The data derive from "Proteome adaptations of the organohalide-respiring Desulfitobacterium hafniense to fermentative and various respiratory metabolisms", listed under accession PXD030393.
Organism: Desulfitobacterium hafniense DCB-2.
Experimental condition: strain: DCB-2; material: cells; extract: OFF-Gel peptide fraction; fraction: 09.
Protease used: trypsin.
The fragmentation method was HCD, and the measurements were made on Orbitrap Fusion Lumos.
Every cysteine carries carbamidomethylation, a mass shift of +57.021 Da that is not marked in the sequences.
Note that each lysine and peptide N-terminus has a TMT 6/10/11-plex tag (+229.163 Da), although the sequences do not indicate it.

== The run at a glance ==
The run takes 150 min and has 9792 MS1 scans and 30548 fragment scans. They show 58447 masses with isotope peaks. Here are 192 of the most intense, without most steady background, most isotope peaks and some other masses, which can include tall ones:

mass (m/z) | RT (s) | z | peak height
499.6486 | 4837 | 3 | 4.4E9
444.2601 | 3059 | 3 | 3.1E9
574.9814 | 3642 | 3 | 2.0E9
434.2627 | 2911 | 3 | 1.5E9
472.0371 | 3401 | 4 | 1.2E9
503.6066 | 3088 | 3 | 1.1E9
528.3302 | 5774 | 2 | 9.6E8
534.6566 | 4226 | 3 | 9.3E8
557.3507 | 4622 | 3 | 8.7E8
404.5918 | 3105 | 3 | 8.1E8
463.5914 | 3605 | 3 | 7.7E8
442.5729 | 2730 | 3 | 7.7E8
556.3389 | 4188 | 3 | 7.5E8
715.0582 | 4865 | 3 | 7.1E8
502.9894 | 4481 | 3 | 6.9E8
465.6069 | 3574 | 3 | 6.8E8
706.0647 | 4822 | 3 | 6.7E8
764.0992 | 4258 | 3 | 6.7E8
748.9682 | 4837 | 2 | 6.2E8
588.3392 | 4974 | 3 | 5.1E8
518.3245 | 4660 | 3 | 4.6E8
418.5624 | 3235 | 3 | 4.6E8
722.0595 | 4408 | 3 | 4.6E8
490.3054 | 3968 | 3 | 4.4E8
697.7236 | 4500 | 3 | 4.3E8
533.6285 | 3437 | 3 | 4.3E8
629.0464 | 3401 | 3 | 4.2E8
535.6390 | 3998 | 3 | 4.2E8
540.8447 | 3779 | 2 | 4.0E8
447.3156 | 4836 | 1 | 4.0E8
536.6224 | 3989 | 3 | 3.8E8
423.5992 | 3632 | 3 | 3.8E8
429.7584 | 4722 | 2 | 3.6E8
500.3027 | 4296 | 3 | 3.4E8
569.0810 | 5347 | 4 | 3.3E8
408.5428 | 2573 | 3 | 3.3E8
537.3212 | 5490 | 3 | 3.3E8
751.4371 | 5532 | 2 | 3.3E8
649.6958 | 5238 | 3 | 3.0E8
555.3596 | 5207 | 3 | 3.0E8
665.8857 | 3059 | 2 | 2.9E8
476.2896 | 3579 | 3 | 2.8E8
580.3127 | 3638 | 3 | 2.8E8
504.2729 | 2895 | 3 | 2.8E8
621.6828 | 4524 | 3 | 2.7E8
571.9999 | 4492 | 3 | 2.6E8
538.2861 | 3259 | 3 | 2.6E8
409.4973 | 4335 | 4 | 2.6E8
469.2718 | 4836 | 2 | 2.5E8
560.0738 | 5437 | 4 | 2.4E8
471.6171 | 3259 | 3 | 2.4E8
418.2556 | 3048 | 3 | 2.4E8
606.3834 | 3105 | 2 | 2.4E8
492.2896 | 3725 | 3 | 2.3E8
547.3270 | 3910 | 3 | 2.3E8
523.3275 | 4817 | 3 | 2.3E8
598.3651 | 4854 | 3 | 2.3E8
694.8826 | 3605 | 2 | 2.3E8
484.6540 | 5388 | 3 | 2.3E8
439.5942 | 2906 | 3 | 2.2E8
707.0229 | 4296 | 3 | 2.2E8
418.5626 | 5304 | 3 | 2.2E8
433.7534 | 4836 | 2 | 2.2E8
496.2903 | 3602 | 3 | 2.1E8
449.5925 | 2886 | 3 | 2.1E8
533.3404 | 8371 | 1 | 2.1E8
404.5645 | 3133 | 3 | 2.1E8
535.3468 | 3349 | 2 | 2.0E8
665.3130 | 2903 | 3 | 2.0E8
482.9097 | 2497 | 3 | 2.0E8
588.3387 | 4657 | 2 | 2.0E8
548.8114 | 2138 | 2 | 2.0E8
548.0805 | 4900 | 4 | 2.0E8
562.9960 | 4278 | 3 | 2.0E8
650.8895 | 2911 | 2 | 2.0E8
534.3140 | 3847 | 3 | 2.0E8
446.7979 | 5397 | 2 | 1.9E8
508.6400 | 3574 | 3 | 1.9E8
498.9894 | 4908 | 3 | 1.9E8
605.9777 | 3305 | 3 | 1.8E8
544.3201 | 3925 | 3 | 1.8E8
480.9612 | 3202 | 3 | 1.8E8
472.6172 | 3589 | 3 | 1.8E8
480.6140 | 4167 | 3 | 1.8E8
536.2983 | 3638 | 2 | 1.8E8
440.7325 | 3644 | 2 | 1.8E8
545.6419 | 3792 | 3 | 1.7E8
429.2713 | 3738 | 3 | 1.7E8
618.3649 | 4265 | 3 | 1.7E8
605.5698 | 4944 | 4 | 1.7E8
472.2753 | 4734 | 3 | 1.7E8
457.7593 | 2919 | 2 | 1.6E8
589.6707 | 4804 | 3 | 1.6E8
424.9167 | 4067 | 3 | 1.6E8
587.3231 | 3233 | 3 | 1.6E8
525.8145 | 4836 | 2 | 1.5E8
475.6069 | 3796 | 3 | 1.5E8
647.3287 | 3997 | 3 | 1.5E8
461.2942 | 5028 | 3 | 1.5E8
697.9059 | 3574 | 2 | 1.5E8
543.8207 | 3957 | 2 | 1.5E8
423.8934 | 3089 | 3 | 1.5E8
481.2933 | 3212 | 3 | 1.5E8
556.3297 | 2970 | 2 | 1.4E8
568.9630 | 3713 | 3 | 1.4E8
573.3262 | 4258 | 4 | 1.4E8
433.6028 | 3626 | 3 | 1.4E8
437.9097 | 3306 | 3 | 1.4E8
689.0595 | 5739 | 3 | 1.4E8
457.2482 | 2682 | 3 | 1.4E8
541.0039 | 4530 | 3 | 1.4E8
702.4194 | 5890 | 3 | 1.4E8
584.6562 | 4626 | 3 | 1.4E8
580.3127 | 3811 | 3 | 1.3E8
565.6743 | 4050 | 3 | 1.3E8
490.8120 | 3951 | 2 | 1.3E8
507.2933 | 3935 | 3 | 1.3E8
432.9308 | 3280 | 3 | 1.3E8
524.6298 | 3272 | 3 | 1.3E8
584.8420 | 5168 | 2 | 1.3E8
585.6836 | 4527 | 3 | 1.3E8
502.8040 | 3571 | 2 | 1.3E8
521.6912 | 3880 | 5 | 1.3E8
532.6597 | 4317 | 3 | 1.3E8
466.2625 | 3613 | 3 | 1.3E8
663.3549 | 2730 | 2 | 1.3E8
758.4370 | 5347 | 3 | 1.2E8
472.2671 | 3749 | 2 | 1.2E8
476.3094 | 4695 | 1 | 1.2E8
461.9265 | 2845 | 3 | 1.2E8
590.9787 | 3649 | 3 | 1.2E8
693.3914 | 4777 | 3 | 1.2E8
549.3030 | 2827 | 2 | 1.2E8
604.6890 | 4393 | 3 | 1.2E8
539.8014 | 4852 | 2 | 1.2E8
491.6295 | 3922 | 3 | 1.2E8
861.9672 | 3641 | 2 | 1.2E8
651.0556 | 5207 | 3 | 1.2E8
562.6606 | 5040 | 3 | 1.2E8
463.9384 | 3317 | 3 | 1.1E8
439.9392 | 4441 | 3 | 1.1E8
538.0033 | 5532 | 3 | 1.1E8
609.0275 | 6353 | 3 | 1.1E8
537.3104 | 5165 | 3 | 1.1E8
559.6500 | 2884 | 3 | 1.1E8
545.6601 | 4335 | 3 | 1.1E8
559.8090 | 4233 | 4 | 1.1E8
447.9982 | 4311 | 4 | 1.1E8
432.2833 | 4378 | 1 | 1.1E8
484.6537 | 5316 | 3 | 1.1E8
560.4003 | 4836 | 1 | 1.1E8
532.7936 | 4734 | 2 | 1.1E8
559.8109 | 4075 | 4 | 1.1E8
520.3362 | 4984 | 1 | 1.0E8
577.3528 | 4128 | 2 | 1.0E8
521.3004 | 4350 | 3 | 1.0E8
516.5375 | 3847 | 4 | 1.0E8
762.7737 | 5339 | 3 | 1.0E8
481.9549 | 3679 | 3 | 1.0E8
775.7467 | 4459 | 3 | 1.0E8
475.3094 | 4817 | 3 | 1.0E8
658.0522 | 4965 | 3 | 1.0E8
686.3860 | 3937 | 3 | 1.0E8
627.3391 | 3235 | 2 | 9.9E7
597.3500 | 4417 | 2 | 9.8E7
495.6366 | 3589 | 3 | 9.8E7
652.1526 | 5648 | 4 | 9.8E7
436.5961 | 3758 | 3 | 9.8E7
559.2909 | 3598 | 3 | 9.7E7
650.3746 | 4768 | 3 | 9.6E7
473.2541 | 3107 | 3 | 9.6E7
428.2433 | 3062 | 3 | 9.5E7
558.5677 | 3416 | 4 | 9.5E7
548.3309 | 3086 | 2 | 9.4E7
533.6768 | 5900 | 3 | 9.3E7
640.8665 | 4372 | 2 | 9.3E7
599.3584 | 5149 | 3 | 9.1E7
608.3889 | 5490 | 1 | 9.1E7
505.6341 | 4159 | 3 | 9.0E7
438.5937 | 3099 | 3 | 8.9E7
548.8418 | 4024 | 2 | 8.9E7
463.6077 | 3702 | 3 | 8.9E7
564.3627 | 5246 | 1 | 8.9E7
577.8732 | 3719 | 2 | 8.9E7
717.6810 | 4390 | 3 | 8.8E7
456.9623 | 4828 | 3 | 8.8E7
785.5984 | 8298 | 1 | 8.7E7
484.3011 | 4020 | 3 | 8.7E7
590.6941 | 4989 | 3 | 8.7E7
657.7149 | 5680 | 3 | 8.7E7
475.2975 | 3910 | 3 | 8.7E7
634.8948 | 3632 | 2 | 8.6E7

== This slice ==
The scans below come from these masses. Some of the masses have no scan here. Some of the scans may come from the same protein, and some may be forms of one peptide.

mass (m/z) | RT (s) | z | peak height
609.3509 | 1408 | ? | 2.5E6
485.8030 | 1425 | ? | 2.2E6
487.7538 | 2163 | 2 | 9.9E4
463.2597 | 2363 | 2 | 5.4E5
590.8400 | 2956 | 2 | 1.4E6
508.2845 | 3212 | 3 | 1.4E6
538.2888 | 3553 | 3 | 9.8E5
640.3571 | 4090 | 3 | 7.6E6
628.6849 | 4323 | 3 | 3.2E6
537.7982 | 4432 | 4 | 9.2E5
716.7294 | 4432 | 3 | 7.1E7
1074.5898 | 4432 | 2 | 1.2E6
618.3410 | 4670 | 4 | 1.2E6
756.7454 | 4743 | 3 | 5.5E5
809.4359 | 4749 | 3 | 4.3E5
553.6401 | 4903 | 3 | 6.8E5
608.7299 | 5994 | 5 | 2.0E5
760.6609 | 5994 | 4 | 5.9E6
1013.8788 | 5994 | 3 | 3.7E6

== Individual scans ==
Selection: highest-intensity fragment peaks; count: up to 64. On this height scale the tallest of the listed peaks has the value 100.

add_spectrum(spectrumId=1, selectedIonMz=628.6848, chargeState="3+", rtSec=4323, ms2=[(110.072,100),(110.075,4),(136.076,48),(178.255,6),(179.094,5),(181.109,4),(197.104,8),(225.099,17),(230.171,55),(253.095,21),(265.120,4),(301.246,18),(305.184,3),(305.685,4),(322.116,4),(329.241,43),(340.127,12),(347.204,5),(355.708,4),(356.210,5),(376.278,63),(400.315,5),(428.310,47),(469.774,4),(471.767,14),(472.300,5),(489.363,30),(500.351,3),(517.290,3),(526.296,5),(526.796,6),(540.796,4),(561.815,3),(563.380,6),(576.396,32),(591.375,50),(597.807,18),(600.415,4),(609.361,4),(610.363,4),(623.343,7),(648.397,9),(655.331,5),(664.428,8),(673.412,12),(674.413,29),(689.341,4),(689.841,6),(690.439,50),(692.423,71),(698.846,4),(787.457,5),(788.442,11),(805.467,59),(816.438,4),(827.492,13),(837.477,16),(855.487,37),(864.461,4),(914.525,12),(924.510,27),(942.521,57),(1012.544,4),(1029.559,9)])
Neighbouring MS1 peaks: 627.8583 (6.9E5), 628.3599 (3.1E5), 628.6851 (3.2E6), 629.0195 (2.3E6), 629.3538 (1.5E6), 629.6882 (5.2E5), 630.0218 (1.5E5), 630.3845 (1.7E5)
Best match: VVYTYSHDNSIK
Probability: 99%
Not ruled out: n/a
Protein: Phosphonate ABC transporter, periplasmic phosphonate-binding protein (Dhaf_1192, B8G135)
Annotation: imm(H) at 110.072, b4 at 692.423, y1 at 376.278, y5 at 805.467, b6 at 942.521, whole tag at 230.171, y4 at 690.439, b3 at 591.375, imm(Y) at 136.076, b2 at 428.310, b1 at 329.241, b5 at 855.487, y3 at 576.396, y2 at 489.363, b4-H2O at 674.413, b6-H2O at 924.510, int(HD) at 253.095, b8++ at 597.807, a1 at 301.246, int(SH) at 225.099, b5-H2O at 837.477, y6++ at 471.767, a5 at 827.492, int(SHD) at 340.127, y4-NH3 at 673.412, a6 at 914.525, y5-NH3 at 788.442, y7 at 1029.559, a4 at 664.428, int(SH-CO) at 197.104, a3 at 563.380, b10-H2O++ isotope at 689.841, a2 at 400.315, y5-H2O at 787.457, b10-H2O++ at 689.341, int(YT) at 265.120, int(SHD-H2O) at 322.116

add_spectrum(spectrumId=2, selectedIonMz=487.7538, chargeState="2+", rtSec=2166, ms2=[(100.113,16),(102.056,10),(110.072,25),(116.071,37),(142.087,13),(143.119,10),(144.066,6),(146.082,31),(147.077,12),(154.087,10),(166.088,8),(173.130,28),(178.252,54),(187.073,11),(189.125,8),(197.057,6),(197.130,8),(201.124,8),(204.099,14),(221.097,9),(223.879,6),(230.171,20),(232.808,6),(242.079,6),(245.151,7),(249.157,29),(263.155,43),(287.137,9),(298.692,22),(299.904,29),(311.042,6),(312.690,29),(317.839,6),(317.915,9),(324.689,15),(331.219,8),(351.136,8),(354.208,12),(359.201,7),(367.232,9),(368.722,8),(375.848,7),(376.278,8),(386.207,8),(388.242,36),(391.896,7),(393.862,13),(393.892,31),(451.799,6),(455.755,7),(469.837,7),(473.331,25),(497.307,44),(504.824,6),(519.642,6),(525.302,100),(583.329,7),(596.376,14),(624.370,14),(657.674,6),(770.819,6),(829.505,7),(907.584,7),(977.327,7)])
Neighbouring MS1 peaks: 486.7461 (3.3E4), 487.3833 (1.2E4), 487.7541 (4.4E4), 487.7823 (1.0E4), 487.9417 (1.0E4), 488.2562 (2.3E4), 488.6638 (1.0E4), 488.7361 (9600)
Best match: TGHVM(ox)GQ
Probability: 99%
Not ruled out: n/a
Protein: Formate dehydrogenase (Dhaf_1509, B8FP36)
Annotation: b3 at 525.302, a3 at 497.307, b2 at 388.242, b4++ at 312.690, imm(H) at 110.072, whole tag at 230.171, a4 at 596.376, y2 at 204.099, b4 at 624.370, y1 at 147.077, y2-NH3 at 187.073, y3-CH4SO at 287.137, b5++ at 386.207, b1 at 331.219, y3 at 351.136, precursor-CH4SO++ at 455.755

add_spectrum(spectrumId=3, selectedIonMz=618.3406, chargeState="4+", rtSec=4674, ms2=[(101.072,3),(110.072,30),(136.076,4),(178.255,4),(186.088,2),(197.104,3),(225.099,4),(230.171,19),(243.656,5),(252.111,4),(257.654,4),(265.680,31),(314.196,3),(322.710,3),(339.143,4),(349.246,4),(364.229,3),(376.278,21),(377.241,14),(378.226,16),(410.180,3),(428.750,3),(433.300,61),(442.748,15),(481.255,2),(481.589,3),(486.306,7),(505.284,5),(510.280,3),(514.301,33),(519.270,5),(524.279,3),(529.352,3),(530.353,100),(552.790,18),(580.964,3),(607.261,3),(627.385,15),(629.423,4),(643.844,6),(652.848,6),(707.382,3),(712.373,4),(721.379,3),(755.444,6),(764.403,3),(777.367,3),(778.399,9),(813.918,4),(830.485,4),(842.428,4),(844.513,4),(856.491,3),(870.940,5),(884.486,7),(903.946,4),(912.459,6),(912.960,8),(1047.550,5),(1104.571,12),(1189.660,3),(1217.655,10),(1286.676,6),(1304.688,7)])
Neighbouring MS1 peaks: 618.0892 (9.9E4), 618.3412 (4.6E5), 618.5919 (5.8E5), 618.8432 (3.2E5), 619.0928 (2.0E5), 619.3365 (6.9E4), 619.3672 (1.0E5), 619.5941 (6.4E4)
Best match: FHLQEYGISHNAGGTVPGK
Probability: 99%
Not ruled out: n/a
Protein: site-specific DNA-methyltransferase (adenine-specific) (Dhaf_0632, B8FV52)
Annotation: y3 at 530.353, y2 at 433.300, b2 at 514.301, y3++ at 265.680, imm(H) at 110.072, y1 at 376.278, whole tag at 230.171, b7++ at 552.790, b4++ at 378.226, b3 at 627.385, b5++ at 442.748, b1 at 377.241, b7 at 1104.571, b8 at 1217.655, b11++ at 778.399, b15-NH3++ at 912.960, b5 at 884.486, a2 at 486.306, b9 at 1304.688, b15-H2O++ at 912.459, b9-H2O++ at 643.844, b9++ at 652.848, b9-H2O at 1286.676, b4 at 755.444, b14++ at 870.940, b6 at 1047.550, b11+++ at 519.270, int(HN) at 252.111, int(SH) at 225.099, int(SHN) at 339.143, b13++ at 842.428, a1 at 349.246, imm(Y) at 136.076, b12++ at 813.918, y7 at 844.513, b2++ at 257.654, y4 at 629.423, b10-H2O++ at 712.373, b6++ at 524.279, a8 at 1189.660, b10++ at 721.379, b14+++ at 580.964, int(SHNA) at 410.180, int(SH-CO) at 197.104, b3++ at 314.196, imm(Q) at 101.072, a5 at 856.491, b10+++ isotope at 481.589, b10+++ at 481.255, int(NA) at 186.088

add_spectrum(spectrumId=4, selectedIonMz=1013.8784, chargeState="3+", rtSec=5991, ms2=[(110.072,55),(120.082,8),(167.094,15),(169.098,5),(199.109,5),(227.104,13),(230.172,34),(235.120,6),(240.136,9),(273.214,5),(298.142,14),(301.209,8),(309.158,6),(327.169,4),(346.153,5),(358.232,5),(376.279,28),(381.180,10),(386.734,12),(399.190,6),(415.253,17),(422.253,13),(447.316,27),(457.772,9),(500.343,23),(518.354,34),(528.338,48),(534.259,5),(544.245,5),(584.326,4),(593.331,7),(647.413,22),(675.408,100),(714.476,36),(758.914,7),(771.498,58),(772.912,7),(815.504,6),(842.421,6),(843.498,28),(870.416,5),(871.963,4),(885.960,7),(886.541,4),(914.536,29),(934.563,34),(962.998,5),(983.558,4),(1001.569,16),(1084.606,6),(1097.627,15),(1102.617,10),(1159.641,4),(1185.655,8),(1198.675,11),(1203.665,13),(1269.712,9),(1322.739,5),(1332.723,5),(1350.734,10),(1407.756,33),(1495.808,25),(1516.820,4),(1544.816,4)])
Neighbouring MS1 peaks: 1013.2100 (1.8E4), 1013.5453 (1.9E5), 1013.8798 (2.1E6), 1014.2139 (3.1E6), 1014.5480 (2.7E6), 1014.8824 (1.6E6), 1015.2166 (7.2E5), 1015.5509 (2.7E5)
Best match: AGGLFPAASTTFGHPEATYYGPVAAK
Probability: 99%
Not ruled out: n/a
Protein: Formate dehydrogenase (Dhaf_1509, B8FP36)
Annotation: b5 at 675.408, y6 at 771.498, imm(H) at 110.072, b4 at 528.338, y5 at 714.476, y3 at 518.354, y7 at 934.563, whole tag at 230.172, b13 at 1407.756, b8 at 914.536, b7 at 843.498, y1 at 376.279, y2 at 447.316, y12 at 1495.808, y3-H2O at 500.343, a5 at 647.413, b3 at 415.253, b9 at 1001.569, y8 at 1097.627, int(PEA) at 298.142, b11 at 1203.665, int(PE) at 227.104, y9 at 1198.675, b12 at 1350.734, b10 at 1102.617, int(PAA) at 240.136, y10 at 1269.712, b11-H2O at 1185.655, imm(F) at 120.082, b1 at 301.209, b14++ at 772.912, b16++ at 885.960, int(PEAT) at 399.190, int(HP) at 235.120, a7 at 815.504, b10-H2O at 1084.606, int(PA) at 169.098, b18-H2O++ at 962.998, a1 at 273.214, b2 at 358.232, b12-H2O at 1332.723, a12 at 1322.739, int(PE-CO) at 199.109, a8 at 886.541, b9-H2O at 983.558, b14 at 1544.816, int(PAAS) at 327.169, a14 at 1516.820

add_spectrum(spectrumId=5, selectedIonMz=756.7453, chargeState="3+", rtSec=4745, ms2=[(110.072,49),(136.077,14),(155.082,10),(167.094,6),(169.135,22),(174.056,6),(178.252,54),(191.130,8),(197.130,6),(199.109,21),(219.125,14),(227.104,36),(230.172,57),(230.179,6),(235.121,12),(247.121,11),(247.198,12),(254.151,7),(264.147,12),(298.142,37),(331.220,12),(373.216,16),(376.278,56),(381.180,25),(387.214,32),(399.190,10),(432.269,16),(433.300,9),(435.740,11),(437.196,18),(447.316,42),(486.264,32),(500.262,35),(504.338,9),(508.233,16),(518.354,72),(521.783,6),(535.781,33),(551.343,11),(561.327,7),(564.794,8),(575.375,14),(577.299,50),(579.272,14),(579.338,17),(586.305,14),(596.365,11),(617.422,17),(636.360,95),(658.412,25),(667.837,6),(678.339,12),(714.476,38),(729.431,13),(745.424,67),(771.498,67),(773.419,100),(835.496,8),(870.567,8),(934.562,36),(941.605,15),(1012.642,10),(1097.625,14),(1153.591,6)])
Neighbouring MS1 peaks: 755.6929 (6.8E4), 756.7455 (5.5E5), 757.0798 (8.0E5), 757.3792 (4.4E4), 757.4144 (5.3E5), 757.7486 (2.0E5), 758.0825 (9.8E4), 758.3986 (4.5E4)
Relative to scan 4, the neutral mass is about 771.40 Da lighter. Shared peaks include scan 4's y1, y2, y3, y5, y6, y7 and y8. Moved by the same mass: scan 4's b10 to 331.220 (b1 here), b11 to 432.269 (b2 here), b12 to 579.338 (b3 here), b13 to 636.360 (b4 here), b14 to 773.419 (b5 here).
Best match: TTFGHPEATYYGPVAAK
Probability: 99%
Not ruled out: n/a
Protein: Formate dehydrogenase (Dhaf_1509, B8FP36)
Annotation: b5 at 773.419, b4 at 636.360, y3 at 518.354, a5 at 745.424, y6 at 771.498, whole tag at 230.172, y1 at 376.278, b9-H2O++ at 577.299, imm(H) at 110.072, y2 at 447.316, y5 at 714.476, int(PEA) at 298.142, int(PE) at 227.104, y7 at 934.562, b7++ at 500.262, b8++ at 535.781, b5++ at 387.214, int(PV-CO) at 169.135, int(PE-CO) at 199.109, b3 at 579.338, y4 at 617.422, b2 at 432.269, y8 at 1097.625, b9++ at 586.305, imm(Y) at 136.077, b1 at 331.220, int(HP) at 235.121, a3 at 551.343, b6++ at 435.740, int(GP) at 155.082, int(PEAT) at 399.190, int(GPV) at 254.151, b3-H2O at 561.327, int(PV) at 197.130, b10++ at 667.837, b9-H2O at 1153.591

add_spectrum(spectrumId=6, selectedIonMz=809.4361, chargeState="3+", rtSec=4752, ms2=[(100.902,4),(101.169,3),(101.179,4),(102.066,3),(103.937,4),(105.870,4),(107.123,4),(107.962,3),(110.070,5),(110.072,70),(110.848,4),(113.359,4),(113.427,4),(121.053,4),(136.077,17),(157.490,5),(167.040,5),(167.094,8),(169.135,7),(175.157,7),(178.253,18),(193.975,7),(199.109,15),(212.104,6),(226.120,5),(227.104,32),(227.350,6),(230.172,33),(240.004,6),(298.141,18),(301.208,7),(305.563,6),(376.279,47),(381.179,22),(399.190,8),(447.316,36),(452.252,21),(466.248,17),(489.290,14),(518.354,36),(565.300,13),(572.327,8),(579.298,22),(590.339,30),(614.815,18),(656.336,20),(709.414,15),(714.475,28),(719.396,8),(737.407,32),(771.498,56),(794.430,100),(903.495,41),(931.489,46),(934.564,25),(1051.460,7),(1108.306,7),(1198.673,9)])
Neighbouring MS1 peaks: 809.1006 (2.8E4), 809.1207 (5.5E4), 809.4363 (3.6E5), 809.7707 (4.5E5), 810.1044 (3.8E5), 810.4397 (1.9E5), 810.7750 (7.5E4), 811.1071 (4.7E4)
Relative to scan 5, the neutral mass is about 158.07 Da heavier. The peaks in common include that scan's y1, y2, y3, y5, y6 and y7. Shifted by that mass: that scan's b1 to 489.290 (b3 here), b2 to 590.339 (b4 here), b3 to 737.407 (b5 here), b4 to 794.430 (b6 here), b5 to 931.489 (b7 here).
Best match: ASTTFGHPEATYYGPVAAK
Probability: 99%
Not ruled out: n/a
Protein: Formate dehydrogenase (Dhaf_1509, B8FP36)
Annotation: b6 at 794.430, imm(H) at 110.072, y6 at 771.498, y1 at 376.279, b7 at 931.489, a7 at 903.495, y2 at 447.316, y3 at 518.354, whole tag at 230.172, int(PE) at 227.104, b5 at 737.407, b4 at 590.339, y5 at 714.475, y7 at 934.564, b9++ at 579.298, b11-H2O++ at 656.336, b10++ at 614.815, int(PEA) at 298.141, b7++ at 466.248, imm(Y) at 136.077, a5 at 709.414, int(PE-CO) at 199.109, b3 at 489.290, y9 at 1198.673, b4-H2O at 572.327, b5-H2O at 719.396, int(PEAT) at 399.190, b1 at 301.208

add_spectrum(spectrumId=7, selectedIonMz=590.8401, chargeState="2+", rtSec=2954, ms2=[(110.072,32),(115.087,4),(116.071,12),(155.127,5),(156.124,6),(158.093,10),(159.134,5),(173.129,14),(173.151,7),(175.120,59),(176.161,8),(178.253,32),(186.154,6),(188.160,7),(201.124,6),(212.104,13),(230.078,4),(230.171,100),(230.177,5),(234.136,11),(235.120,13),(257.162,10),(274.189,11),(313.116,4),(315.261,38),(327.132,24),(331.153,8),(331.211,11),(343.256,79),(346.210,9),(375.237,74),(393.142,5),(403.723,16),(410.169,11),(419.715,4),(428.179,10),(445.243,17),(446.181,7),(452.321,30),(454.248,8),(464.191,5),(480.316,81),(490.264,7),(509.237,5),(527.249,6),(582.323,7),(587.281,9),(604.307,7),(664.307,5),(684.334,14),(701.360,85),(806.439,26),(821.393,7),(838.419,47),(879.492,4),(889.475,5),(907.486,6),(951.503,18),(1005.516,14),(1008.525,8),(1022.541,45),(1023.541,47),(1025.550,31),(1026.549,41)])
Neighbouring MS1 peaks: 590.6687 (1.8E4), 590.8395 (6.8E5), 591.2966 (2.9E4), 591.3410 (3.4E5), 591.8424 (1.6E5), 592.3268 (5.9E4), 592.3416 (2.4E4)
Best match: LHPNDTVR
Probability: 99%
Not ruled out: n/a
Protein: tRNA dimethylallyltransferase (miaA, B8FWE4)
Annotation: whole tag at 230.171, y6 at 701.360, b2 at 480.316, b1 at 343.256, y3 at 375.237, y1 at 175.120, y7 at 838.419, a1 at 315.261, imm(H) at 110.072, a2 at 452.321, b5 at 806.439, int(PND) at 327.132, b6-H2O++ at 445.243, b5++ at 403.723, y6-NH3 at 684.334, int(TV-CO) at 173.129, int(PN) at 212.104, int(HP) at 235.120, y2 at 274.189, y2-NH3 at 257.162, int(PNDT) at 428.179, y1-NH3 at 158.093, b4++ at 346.210, y5-NH3 at 587.281, b6++ at 454.248, precursor-NH3++ at 582.323, y4 at 490.264, y7-NH3 at 821.393, y5 at 604.307, b6 at 907.486, int(TV) at 201.124, int(PNDTV) at 527.249, b6-H2O at 889.475, int(HPND) at 464.191, y7++ at 419.715, int(ND) at 230.078, a6 at 879.492

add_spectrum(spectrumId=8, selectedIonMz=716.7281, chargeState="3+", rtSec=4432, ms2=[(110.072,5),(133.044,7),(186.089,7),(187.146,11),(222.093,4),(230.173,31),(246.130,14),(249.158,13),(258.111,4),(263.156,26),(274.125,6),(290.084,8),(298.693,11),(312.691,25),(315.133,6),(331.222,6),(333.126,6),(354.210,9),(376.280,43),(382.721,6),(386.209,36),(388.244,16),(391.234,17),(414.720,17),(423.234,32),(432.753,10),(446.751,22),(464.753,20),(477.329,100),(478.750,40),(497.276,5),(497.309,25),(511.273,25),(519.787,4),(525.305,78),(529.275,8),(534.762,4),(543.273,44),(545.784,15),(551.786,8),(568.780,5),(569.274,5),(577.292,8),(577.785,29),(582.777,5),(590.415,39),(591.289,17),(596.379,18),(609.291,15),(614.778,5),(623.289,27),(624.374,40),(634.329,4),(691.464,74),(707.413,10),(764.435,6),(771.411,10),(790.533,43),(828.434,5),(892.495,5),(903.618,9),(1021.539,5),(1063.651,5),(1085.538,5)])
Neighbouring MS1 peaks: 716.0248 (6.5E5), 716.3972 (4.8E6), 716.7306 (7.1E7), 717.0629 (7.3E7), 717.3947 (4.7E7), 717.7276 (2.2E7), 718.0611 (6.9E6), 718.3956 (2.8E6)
Relative to scan 2, the neutral mass is about 1173.67 Da heavier. The peaks in common include that scan's b1, b2, b3, b4, b4++ and b5++.
Best match: TGHVM(ox)GQECIVTITK
Probability: 99%
Not ruled out: n/a
Protein: Formate dehydrogenase (Dhaf_1509, B8FP36)
Annotation: y2 at 477.329, b3 at 525.305, y4 at 691.464, b8++ at 543.273, y1 at 376.280, y5 at 790.533, b4 at 624.374, b7++ at 478.750, y3 at 590.415, b5++ at 386.209, whole tag at 230.173, b9++ at 623.289, b3++ at 263.156, b4++ at 312.691, a3 at 497.309, a4 at 596.379, b6++ at 414.720, b2 at 388.244, int(CI-CO) at 246.130, b5 at 771.411, b5-CH4SO at 707.413, y6 at 903.618, int(EC) at 290.084, imm(C(cam)) at 133.044, int(GQ) at 186.089, int(M(ox)GQ) at 333.126, int(CI) at 274.125, b6-CH4SO at 764.435, int(GQE) at 315.133, b1 at 331.222, b8-CH4SO at 1021.539, b8 at 1085.538, b9-NH3++ at 614.778, y7 at 1063.651, imm(H) at 110.072, b7-CH4SO at 892.495, b6 at 828.434, b8-NH3++ at 534.762, int(QE) at 258.111

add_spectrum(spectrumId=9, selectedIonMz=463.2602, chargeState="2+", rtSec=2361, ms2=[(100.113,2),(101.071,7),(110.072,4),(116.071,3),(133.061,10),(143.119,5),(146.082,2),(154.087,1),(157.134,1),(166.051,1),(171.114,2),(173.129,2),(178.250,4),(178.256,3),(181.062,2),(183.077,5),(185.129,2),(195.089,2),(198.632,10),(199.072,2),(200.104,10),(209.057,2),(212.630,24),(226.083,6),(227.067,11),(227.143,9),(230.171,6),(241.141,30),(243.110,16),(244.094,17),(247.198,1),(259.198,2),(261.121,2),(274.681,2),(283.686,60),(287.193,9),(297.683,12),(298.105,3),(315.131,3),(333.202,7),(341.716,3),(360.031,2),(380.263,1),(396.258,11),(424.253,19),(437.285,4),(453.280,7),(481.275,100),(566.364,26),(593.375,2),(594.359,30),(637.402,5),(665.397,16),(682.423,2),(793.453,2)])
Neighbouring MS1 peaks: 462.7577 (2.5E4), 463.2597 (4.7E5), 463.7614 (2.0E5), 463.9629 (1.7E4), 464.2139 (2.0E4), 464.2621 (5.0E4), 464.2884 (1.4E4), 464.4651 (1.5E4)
Best match: GHGIAQN
Probability: 99%
Not ruled out: n/a
Protein: Formate dehydrogenase (Dhaf_1509, B8FP36)
Annotation: b3 at 481.275, b4 at 594.359, a4 at 566.364, b2 at 424.253, y2-NH3 at 244.094, b5 at 665.397, y2-H2O at 243.110, b4++ at 297.683, a2 at 396.258, int(AQ) at 200.104, y1 at 133.061, b1 at 287.193, a3 at 453.280, b5++ at 333.202, imm(Q) at 101.071, whole tag at 230.171, a5 at 637.402, int(GI-CO) at 143.119, imm(H) at 110.072, y3-NH3 at 315.131, y2 at 261.121, int(GI) at 171.114, int(HG) at 195.089, b6 at 793.453, a1 at 259.198, int(IA) at 185.129, int(IA-CO) at 157.134

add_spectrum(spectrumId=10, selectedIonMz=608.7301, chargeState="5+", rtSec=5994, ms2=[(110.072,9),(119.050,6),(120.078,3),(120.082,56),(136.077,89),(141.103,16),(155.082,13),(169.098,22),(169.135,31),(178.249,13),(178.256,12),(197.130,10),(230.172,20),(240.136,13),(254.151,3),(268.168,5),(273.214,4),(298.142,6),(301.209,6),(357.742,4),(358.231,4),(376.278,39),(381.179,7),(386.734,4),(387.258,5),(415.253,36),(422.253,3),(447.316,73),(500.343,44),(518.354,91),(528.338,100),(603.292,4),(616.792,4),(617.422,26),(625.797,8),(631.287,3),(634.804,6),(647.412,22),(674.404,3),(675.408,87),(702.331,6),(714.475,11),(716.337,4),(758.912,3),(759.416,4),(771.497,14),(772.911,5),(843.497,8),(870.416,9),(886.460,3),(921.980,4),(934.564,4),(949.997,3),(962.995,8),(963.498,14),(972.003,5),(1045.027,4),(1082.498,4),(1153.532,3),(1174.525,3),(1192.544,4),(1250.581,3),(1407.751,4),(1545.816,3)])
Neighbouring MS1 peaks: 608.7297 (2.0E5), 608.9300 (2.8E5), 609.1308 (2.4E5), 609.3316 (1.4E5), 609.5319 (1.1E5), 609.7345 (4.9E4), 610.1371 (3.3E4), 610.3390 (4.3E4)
Same neutral mass as scan 4, in a different charge state and at about the same time. Recurring here: that scan's b13, b14++, y1, y2, y3, y5, y6 and y7.
Best match: AGGLFPAASTTFGHPEATYYGPVAAK
Probability: 99%
Not ruled out: n/a
Protein: Formate dehydrogenase (Dhaf_1509, B8FP36)
Annotation: b4 at 528.338, y3 at 518.354, imm(Y) at 136.077, b5 at 675.408, y2 at 447.316, imm(F) at 120.082, y3-H2O at 500.343, y1 at 376.278, b3 at 415.253, int(PV-CO) at 169.135, y4 at 617.422, a5 at 647.412, int(PA) at 169.098, whole tag at 230.172, int(PA-CO) at 141.103, y6 at 771.497, b18-H2O++ isotope at 963.498, int(GP) at 155.082, int(PAA) at 240.136, y5 at 714.475, int(PV) at 197.130, imm(H) at 110.072, b18-H2O++ at 962.995, b7 at 843.497, b1 at 301.209, int(PEA) at 298.142, b14++ at 772.911, b18++ at 972.003, a3 at 387.258, int(PVA) at 268.168, b2 at 358.231, y7 at 934.564, y5++ at 357.742, a1 at 273.214, b13 at 1407.751, int(GPV) at 254.151

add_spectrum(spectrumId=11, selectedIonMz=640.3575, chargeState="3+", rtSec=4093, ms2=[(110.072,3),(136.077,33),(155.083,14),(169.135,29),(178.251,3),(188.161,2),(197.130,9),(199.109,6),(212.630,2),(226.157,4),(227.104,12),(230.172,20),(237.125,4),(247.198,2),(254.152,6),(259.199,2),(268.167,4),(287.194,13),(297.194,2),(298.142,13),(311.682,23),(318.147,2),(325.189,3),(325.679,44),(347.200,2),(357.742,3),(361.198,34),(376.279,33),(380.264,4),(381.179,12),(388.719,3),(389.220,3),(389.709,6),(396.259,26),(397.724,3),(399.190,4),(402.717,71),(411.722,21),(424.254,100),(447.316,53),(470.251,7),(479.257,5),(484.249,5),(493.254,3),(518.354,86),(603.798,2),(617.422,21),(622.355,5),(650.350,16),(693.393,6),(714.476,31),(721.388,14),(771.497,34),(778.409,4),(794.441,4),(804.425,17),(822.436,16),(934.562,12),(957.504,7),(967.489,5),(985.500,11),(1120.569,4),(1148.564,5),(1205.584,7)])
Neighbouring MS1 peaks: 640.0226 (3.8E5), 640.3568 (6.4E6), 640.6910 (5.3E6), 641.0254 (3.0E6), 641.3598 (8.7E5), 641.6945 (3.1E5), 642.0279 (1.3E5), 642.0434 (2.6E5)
Relative to scan 5, the neutral mass is about 349.16 Da lighter. The peaks in common include scan 5's y1, y2, y3, y4, y5, y6 and y7. Shifted by that mass, divided by the ion's charge: scan 5's b4 to 287.194 (b1 here), b5 to 424.254 (b2 here), b5++ to 212.630 (b2++ here), b7++ to 325.679 (b4++ here), b8++ to 361.198 (b5++ here).
Best match: GHPEATYYGPVAAK
Probability: 99%
Not ruled out: n/a
Protein: Formate dehydrogenase (Dhaf_1509, B8FP36)
Annotation: b2 at 424.254, y3 at 518.354, b6-H2O++ at 402.717, y2 at 447.316, b4++ at 325.679, y6 at 771.497, b5++ at 361.198, y1 at 376.279, imm(Y) at 136.077, y5 at 714.476, int(PV-CO) at 169.135, a2 at 396.259, y4 at 617.422, b6++ at 411.722, whole tag at 230.172, b6-H2O at 804.425, b4 at 650.350, b6 at 822.436, int(GP) at 155.083, b5 at 721.388, int(PEA) at 298.142, b1 at 287.194, int(PE) at 227.104, y7 at 934.562, b7 at 985.500, int(PV) at 197.130, a7 at 957.504, b9 at 1205.584, int(PE-CO) at 199.109, int(GPV) at 254.152, a5 at 693.393, b8 at 1148.564, a4 at 622.355, b7-H2O at 967.489, b7-H2O++ at 484.249, int(PVA) at 268.167, a6 at 794.441, a8 at 1120.569, int(PEAT) at 399.190, y5++ at 357.742, b7++ at 493.254, imm(H) at 110.072, int(GPVA) at 325.189, int(YGP) at 318.147, a1 at 259.199, b2++ at 212.630

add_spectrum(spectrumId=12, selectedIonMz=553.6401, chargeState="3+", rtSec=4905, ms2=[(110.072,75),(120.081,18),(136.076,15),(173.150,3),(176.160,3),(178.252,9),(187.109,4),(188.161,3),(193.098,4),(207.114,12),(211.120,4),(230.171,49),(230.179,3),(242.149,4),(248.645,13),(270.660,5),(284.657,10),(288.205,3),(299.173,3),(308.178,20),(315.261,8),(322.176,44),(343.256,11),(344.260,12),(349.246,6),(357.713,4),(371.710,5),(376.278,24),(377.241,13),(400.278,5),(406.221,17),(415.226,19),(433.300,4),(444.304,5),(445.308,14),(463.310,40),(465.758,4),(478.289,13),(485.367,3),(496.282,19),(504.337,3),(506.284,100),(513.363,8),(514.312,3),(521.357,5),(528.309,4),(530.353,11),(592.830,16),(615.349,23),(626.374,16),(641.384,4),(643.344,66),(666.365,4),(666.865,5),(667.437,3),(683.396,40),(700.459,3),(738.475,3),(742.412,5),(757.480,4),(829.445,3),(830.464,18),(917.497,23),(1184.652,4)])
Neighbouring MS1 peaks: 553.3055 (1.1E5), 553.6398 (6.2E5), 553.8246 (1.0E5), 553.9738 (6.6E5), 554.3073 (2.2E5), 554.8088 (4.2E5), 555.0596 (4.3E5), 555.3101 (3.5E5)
Best match: FEHVSFGYSK
Probability: 99%
Not ruled out: n/a
Protein: ABC transporter related (Dhaf_2015, B8FRD7)
Annotation: b2 at 506.284, imm(H) at 110.072, b3 at 643.344, whole tag at 230.171, b3++ at 322.176, y4 at 683.396, y2 at 463.310, y1 at 376.278, y6 at 917.497, a3 at 615.349, b5++ at 415.226, imm(F) at 120.081, y5 at 830.464, b5-H2O++ at 406.221, y3 at 626.374, imm(Y) at 136.076, a2 at 478.289, b1 at 377.241, a1 at 349.246, b4 at 742.412, b4++ at 371.710, y4-NH3 at 666.365, int(VS) at 187.109, b5 at 829.445

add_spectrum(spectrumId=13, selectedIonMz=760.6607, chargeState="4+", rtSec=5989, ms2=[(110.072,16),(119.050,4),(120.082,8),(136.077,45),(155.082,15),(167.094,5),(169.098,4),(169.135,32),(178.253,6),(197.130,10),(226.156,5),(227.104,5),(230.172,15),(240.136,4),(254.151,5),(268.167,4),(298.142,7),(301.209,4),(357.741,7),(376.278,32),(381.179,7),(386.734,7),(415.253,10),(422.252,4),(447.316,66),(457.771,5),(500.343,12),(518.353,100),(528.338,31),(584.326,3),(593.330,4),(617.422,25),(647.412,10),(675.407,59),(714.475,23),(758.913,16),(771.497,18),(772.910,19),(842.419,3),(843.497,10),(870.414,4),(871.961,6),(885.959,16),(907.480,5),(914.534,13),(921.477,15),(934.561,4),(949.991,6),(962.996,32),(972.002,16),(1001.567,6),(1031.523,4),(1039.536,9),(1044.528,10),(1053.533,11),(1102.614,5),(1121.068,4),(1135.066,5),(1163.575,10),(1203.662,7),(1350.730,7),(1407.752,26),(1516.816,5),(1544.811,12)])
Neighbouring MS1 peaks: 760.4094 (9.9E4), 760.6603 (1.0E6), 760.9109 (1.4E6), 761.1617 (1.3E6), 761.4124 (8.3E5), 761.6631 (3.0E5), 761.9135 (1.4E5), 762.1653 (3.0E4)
Same neutral mass as scan 4, in a different charge state and at about the same time. Recurring here: scan 4's b14++, b16++, y1, y2, y3, y5, y6 and y7.
Best match: AGGLFPAASTTFGHPEATYYGPVAAK
Probability: 99%
Not ruled out: n/a
Protein: Formate dehydrogenase (Dhaf_1509, B8FP36)
Annotation: y3 at 518.353, y2 at 447.316, b5 at 675.407, imm(Y) at 136.077, b18-H2O++ at 962.996, y1 at 376.278, int(PV-CO) at 169.135, b4 at 528.338, b13 at 1407.752, y4 at 617.422, y5 at 714.475, b14++ at 772.910, y6 at 771.497, imm(H) at 110.072, b18++ at 972.002, b16++ at 885.959, int(GP) at 155.082, b17++ at 921.477, whole tag at 230.172, b8 at 914.534, b14 at 1544.811, y3-H2O at 500.343, b19++ at 1053.533, a5 at 647.412, b21++ at 1163.575, b7 at 843.497, b19-H2O++ at 1044.528, int(PV) at 197.130, b3 at 415.253, imm(F) at 120.082, b12 at 1350.730, b11 at 1203.662, y5++ at 357.741, int(PEA) at 298.142, b9 at 1001.567, int(GPV) at 254.151, b20++ at 1135.066, b10 at 1102.614, int(PE) at 227.104, a14 at 1516.816, int(PVA) at 268.167, int(PAA) at 240.136, int(PA) at 169.098, b1 at 301.209, y7 at 934.561

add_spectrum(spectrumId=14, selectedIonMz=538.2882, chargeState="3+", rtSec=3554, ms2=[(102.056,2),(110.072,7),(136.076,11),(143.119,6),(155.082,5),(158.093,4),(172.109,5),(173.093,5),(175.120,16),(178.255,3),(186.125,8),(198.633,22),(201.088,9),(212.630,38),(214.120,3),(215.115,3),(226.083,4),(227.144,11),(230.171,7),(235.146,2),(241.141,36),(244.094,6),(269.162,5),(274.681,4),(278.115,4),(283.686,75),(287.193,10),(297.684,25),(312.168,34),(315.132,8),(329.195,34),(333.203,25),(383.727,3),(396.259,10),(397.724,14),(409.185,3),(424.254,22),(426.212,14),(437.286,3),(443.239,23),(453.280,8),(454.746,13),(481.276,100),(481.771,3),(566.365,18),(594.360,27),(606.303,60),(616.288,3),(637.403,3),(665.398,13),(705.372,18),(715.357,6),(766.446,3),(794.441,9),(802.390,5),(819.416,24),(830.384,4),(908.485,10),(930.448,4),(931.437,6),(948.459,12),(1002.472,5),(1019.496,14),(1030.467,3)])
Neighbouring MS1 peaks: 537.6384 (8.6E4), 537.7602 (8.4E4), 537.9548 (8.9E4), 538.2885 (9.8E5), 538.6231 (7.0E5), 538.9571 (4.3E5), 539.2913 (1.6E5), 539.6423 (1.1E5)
Relative to scan 9, the neutral mass is about 687.34 Da heavier. Shared peaks include scan 9's b1, b2, b3, b4, b4++, b5 and b5++. Shifted by that mass: that scan's y2 to 948.459 (y8 here).
Best match: GHGIAQ(deam)NVYNPGR
Probability: 99%
Not ruled out: n/a
Protein: Formate dehydrogenase (Dhaf_1509, B8FP36)
Annotation: b3 at 481.276, y5 at 606.303, b2++ at 212.630, b3++ at 241.141, y3-NH3 at 312.168, y3 at 329.195, b4 at 594.360, b5++ at 333.203, b4++ at 297.684, y7 at 819.416, y4 at 443.239, b2 at 424.254, a4 at 566.365, y6 at 705.372, y1 at 175.120, y9 at 1019.496, b6++ at 397.724, y4-NH3 at 426.212, b5 at 665.398, b7++ at 454.746, y8 at 948.459, imm(Y) at 136.076, a2 at 396.259, b7 at 908.485, b1 at 287.193, b6 at 794.441, int(AQ(deam)) at 201.088, int(NV-CO) at 186.125, int(AQ(deam)N) at 315.132, a3 at 453.280, imm(H) at 110.072, whole tag at 230.171, int(Q(deam)N) at 244.094, y8-NH3 at 931.437, y9-NH3 at 1002.472, y7-NH3 at 802.390, int(AQ(deam)-CO) at 173.093, int(PG) at 155.082, y1-NH3 at 158.093, int(YN) at 278.115, int(NV) at 214.120, y2-NH3 at 215.115, a5 at 637.403, a6 at 766.446

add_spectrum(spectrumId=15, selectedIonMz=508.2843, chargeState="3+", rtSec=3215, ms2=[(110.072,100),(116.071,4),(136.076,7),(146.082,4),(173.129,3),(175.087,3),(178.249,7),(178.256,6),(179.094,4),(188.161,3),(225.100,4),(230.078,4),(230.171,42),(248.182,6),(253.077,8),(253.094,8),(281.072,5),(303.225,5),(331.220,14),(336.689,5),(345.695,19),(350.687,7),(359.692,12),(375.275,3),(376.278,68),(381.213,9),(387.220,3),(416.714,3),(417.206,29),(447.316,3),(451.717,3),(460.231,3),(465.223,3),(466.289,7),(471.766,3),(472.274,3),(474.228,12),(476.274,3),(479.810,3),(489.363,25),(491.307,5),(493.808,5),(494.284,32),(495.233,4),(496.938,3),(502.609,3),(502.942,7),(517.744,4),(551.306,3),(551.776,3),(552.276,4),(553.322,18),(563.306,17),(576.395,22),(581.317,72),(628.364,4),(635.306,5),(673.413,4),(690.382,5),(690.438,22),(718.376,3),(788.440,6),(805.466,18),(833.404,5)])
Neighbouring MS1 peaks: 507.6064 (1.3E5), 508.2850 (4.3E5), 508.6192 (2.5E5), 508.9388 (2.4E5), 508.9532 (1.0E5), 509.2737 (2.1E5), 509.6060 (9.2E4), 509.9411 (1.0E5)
Relative to scan 1, the neutral mass is about 361.20 Da lighter. Shared peaks include scan 1's y1, y2, y3, y4, y5 and y6++. Moved by the same mass, divided by the ion's charge: scan 1's b4 to 331.220 (b1 here), b5 to 494.284 (b2 here), b6 to 581.317 (b3 here), b8++ to 417.206 (b5++ here).
Best match: TYSHDNSIK
Probability: 99%
Not ruled out: n/a
Protein: Phosphonate ABC transporter, periplasmic phosphonate-binding protein (Dhaf_1192, B8G135)
Annotation: imm(H) at 110.072, b3 at 581.317, y1 at 376.278, whole tag at 230.171, b2 at 494.284, b5++ at 417.206, y2 at 489.363, y3 at 576.395, y4 at 690.438, a3 at 553.322, y5 at 805.466, b3-H2O at 563.306, b1 at 331.220, b4++ at 359.692, b6++ at 474.228, int(HD) at 253.094, b4-H2O++ at 350.687, imm(Y) at 136.076, a2 at 466.289, y5-NH3 at 788.440, a1 at 303.225, b5 at 833.404, a4 at 690.382, int(SH) at 225.100, b7++ at 517.744, y4-NH3 at 673.413, int(DN) at 230.078, b4 at 718.376, b6-H2O++ at 465.223, precursor-NH3+++ at 502.609, y6++ at 471.766, b2-H2O at 476.274

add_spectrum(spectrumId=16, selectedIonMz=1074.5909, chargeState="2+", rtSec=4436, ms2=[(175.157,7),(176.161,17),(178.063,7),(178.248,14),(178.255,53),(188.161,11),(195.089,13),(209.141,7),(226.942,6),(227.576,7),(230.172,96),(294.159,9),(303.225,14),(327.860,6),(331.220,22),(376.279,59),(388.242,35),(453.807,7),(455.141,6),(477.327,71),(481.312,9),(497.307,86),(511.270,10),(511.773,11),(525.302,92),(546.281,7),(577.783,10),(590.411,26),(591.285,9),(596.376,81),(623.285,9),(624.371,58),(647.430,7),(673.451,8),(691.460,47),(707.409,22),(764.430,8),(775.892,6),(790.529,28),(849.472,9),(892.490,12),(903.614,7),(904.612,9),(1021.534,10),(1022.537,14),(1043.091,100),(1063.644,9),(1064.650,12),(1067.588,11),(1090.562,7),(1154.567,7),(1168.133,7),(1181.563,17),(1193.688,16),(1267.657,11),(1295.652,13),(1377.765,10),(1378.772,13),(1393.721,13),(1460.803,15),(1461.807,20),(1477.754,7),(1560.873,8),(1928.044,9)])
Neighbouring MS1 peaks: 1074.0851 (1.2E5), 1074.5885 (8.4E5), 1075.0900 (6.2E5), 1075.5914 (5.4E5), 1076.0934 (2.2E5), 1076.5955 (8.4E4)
The same neutral mass as scan 8, at another charge and at about the same time. Shared peaks include scan 8's b9++, y1, y2, y3, y4, y5, y6 and y7.
Best match: TGHVM(ox)GQECIVTITK
Probability: 99%
Not ruled out: n/a
Protein: Formate dehydrogenase (Dhaf_1509, B8FP36)
Annotation: whole tag at 230.172, b3 at 525.302, a3 at 497.307, a4 at 596.376, y2 at 477.327, y1 at 376.279, b4 at 624.371, y4 at 691.460, b2 at 388.242, y5 at 790.529, y3 at 590.411, b1 at 331.220, b5-CH4SO at 707.409, y11-CH4SO isotope at 1461.807, b9-CH4SO at 1181.563, y11-CH4SO at 1460.803, a1 at 303.225, b11-CH4SO at 1393.721, y10 isotope at 1378.772, int(GH) at 195.089, b7-CH4SO at 892.490, b8-CH4SO at 1021.534, y10 at 1377.765, b9++ at 623.285, int(GHV) at 294.159, y7 at 1063.644, b6-CH4SO at 764.430, y4-H2O at 673.451, y6 at 903.614

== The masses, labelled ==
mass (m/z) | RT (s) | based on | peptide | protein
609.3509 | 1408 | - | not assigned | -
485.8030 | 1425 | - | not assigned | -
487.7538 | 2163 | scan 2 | TGHVM(ox)GQ | Formate dehydrogenase (B8FP36)
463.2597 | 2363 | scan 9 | GHGIAQN | Formate dehydrogenase (B8FP36)
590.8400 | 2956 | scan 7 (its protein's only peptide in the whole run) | LHPNDTVR | miaA (rests on one peptide)
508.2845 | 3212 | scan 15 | TYSHDNSIK | Phosphonate ABC transporter, periplasmic phosphonate-binding protein (B8G135)
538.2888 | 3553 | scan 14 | GHGIAQ(deam)NVYNPGR | Formate dehydrogenase (B8FP36)
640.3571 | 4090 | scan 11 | GHPEATYYGPVAAK | Formate dehydrogenase (B8FP36)
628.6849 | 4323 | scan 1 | VVYTYSHDNSIK | Phosphonate ABC transporter, periplasmic phosphonate-binding protein (B8G135)
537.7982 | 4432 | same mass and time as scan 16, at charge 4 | TGHVM(ox)GQECIVTITK | Formate dehydrogenase (B8FP36)
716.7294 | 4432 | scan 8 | TGHVM(ox)GQECIVTITK | Formate dehydrogenase (B8FP36)
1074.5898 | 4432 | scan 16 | TGHVM(ox)GQECIVTITK | Formate dehydrogenase (B8FP36)
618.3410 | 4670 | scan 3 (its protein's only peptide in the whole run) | FHLQEYGISHNAGGTVPGK | site-specific DNA-methyltransferase (adenine-specific) (B8FV52) (rests on one peptide)
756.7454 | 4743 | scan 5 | TTFGHPEATYYGPVAAK | Formate dehydrogenase (B8FP36)
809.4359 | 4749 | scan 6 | ASTTFGHPEATYYGPVAAK | Formate dehydrogenase (B8FP36)
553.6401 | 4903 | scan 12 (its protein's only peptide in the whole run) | FEHVSFGYSK | ABC transporter related (B8FRD7) (rests on one peptide)
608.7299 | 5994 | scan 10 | AGGLFPAASTTFGHPEATYYGPVAAK | Formate dehydrogenase (B8FP36)
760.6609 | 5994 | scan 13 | AGGLFPAASTTFGHPEATYYGPVAAK | Formate dehydrogenase (B8FP36)
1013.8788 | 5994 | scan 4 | AGGLFPAASTTFGHPEATYYGPVAAK | Formate dehydrogenase (B8FP36)

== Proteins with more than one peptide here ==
- Scans 1 and 15: 2 peptides of Phosphonate ABC transporter, periplasmic phosphonate-binding protein (Dhaf_1192, B8G135). These scans cover residues 193-204 of its 310 residues.
- Scans 2, 4, 5, 6, 8, 9, 10, 11, 13, 14 and 16: 8 peptides of Formate dehydrogenase (Dhaf_1509, B8FP36). These scans cover residues 87-99, 357-382 and 715-729 of its 732 residues.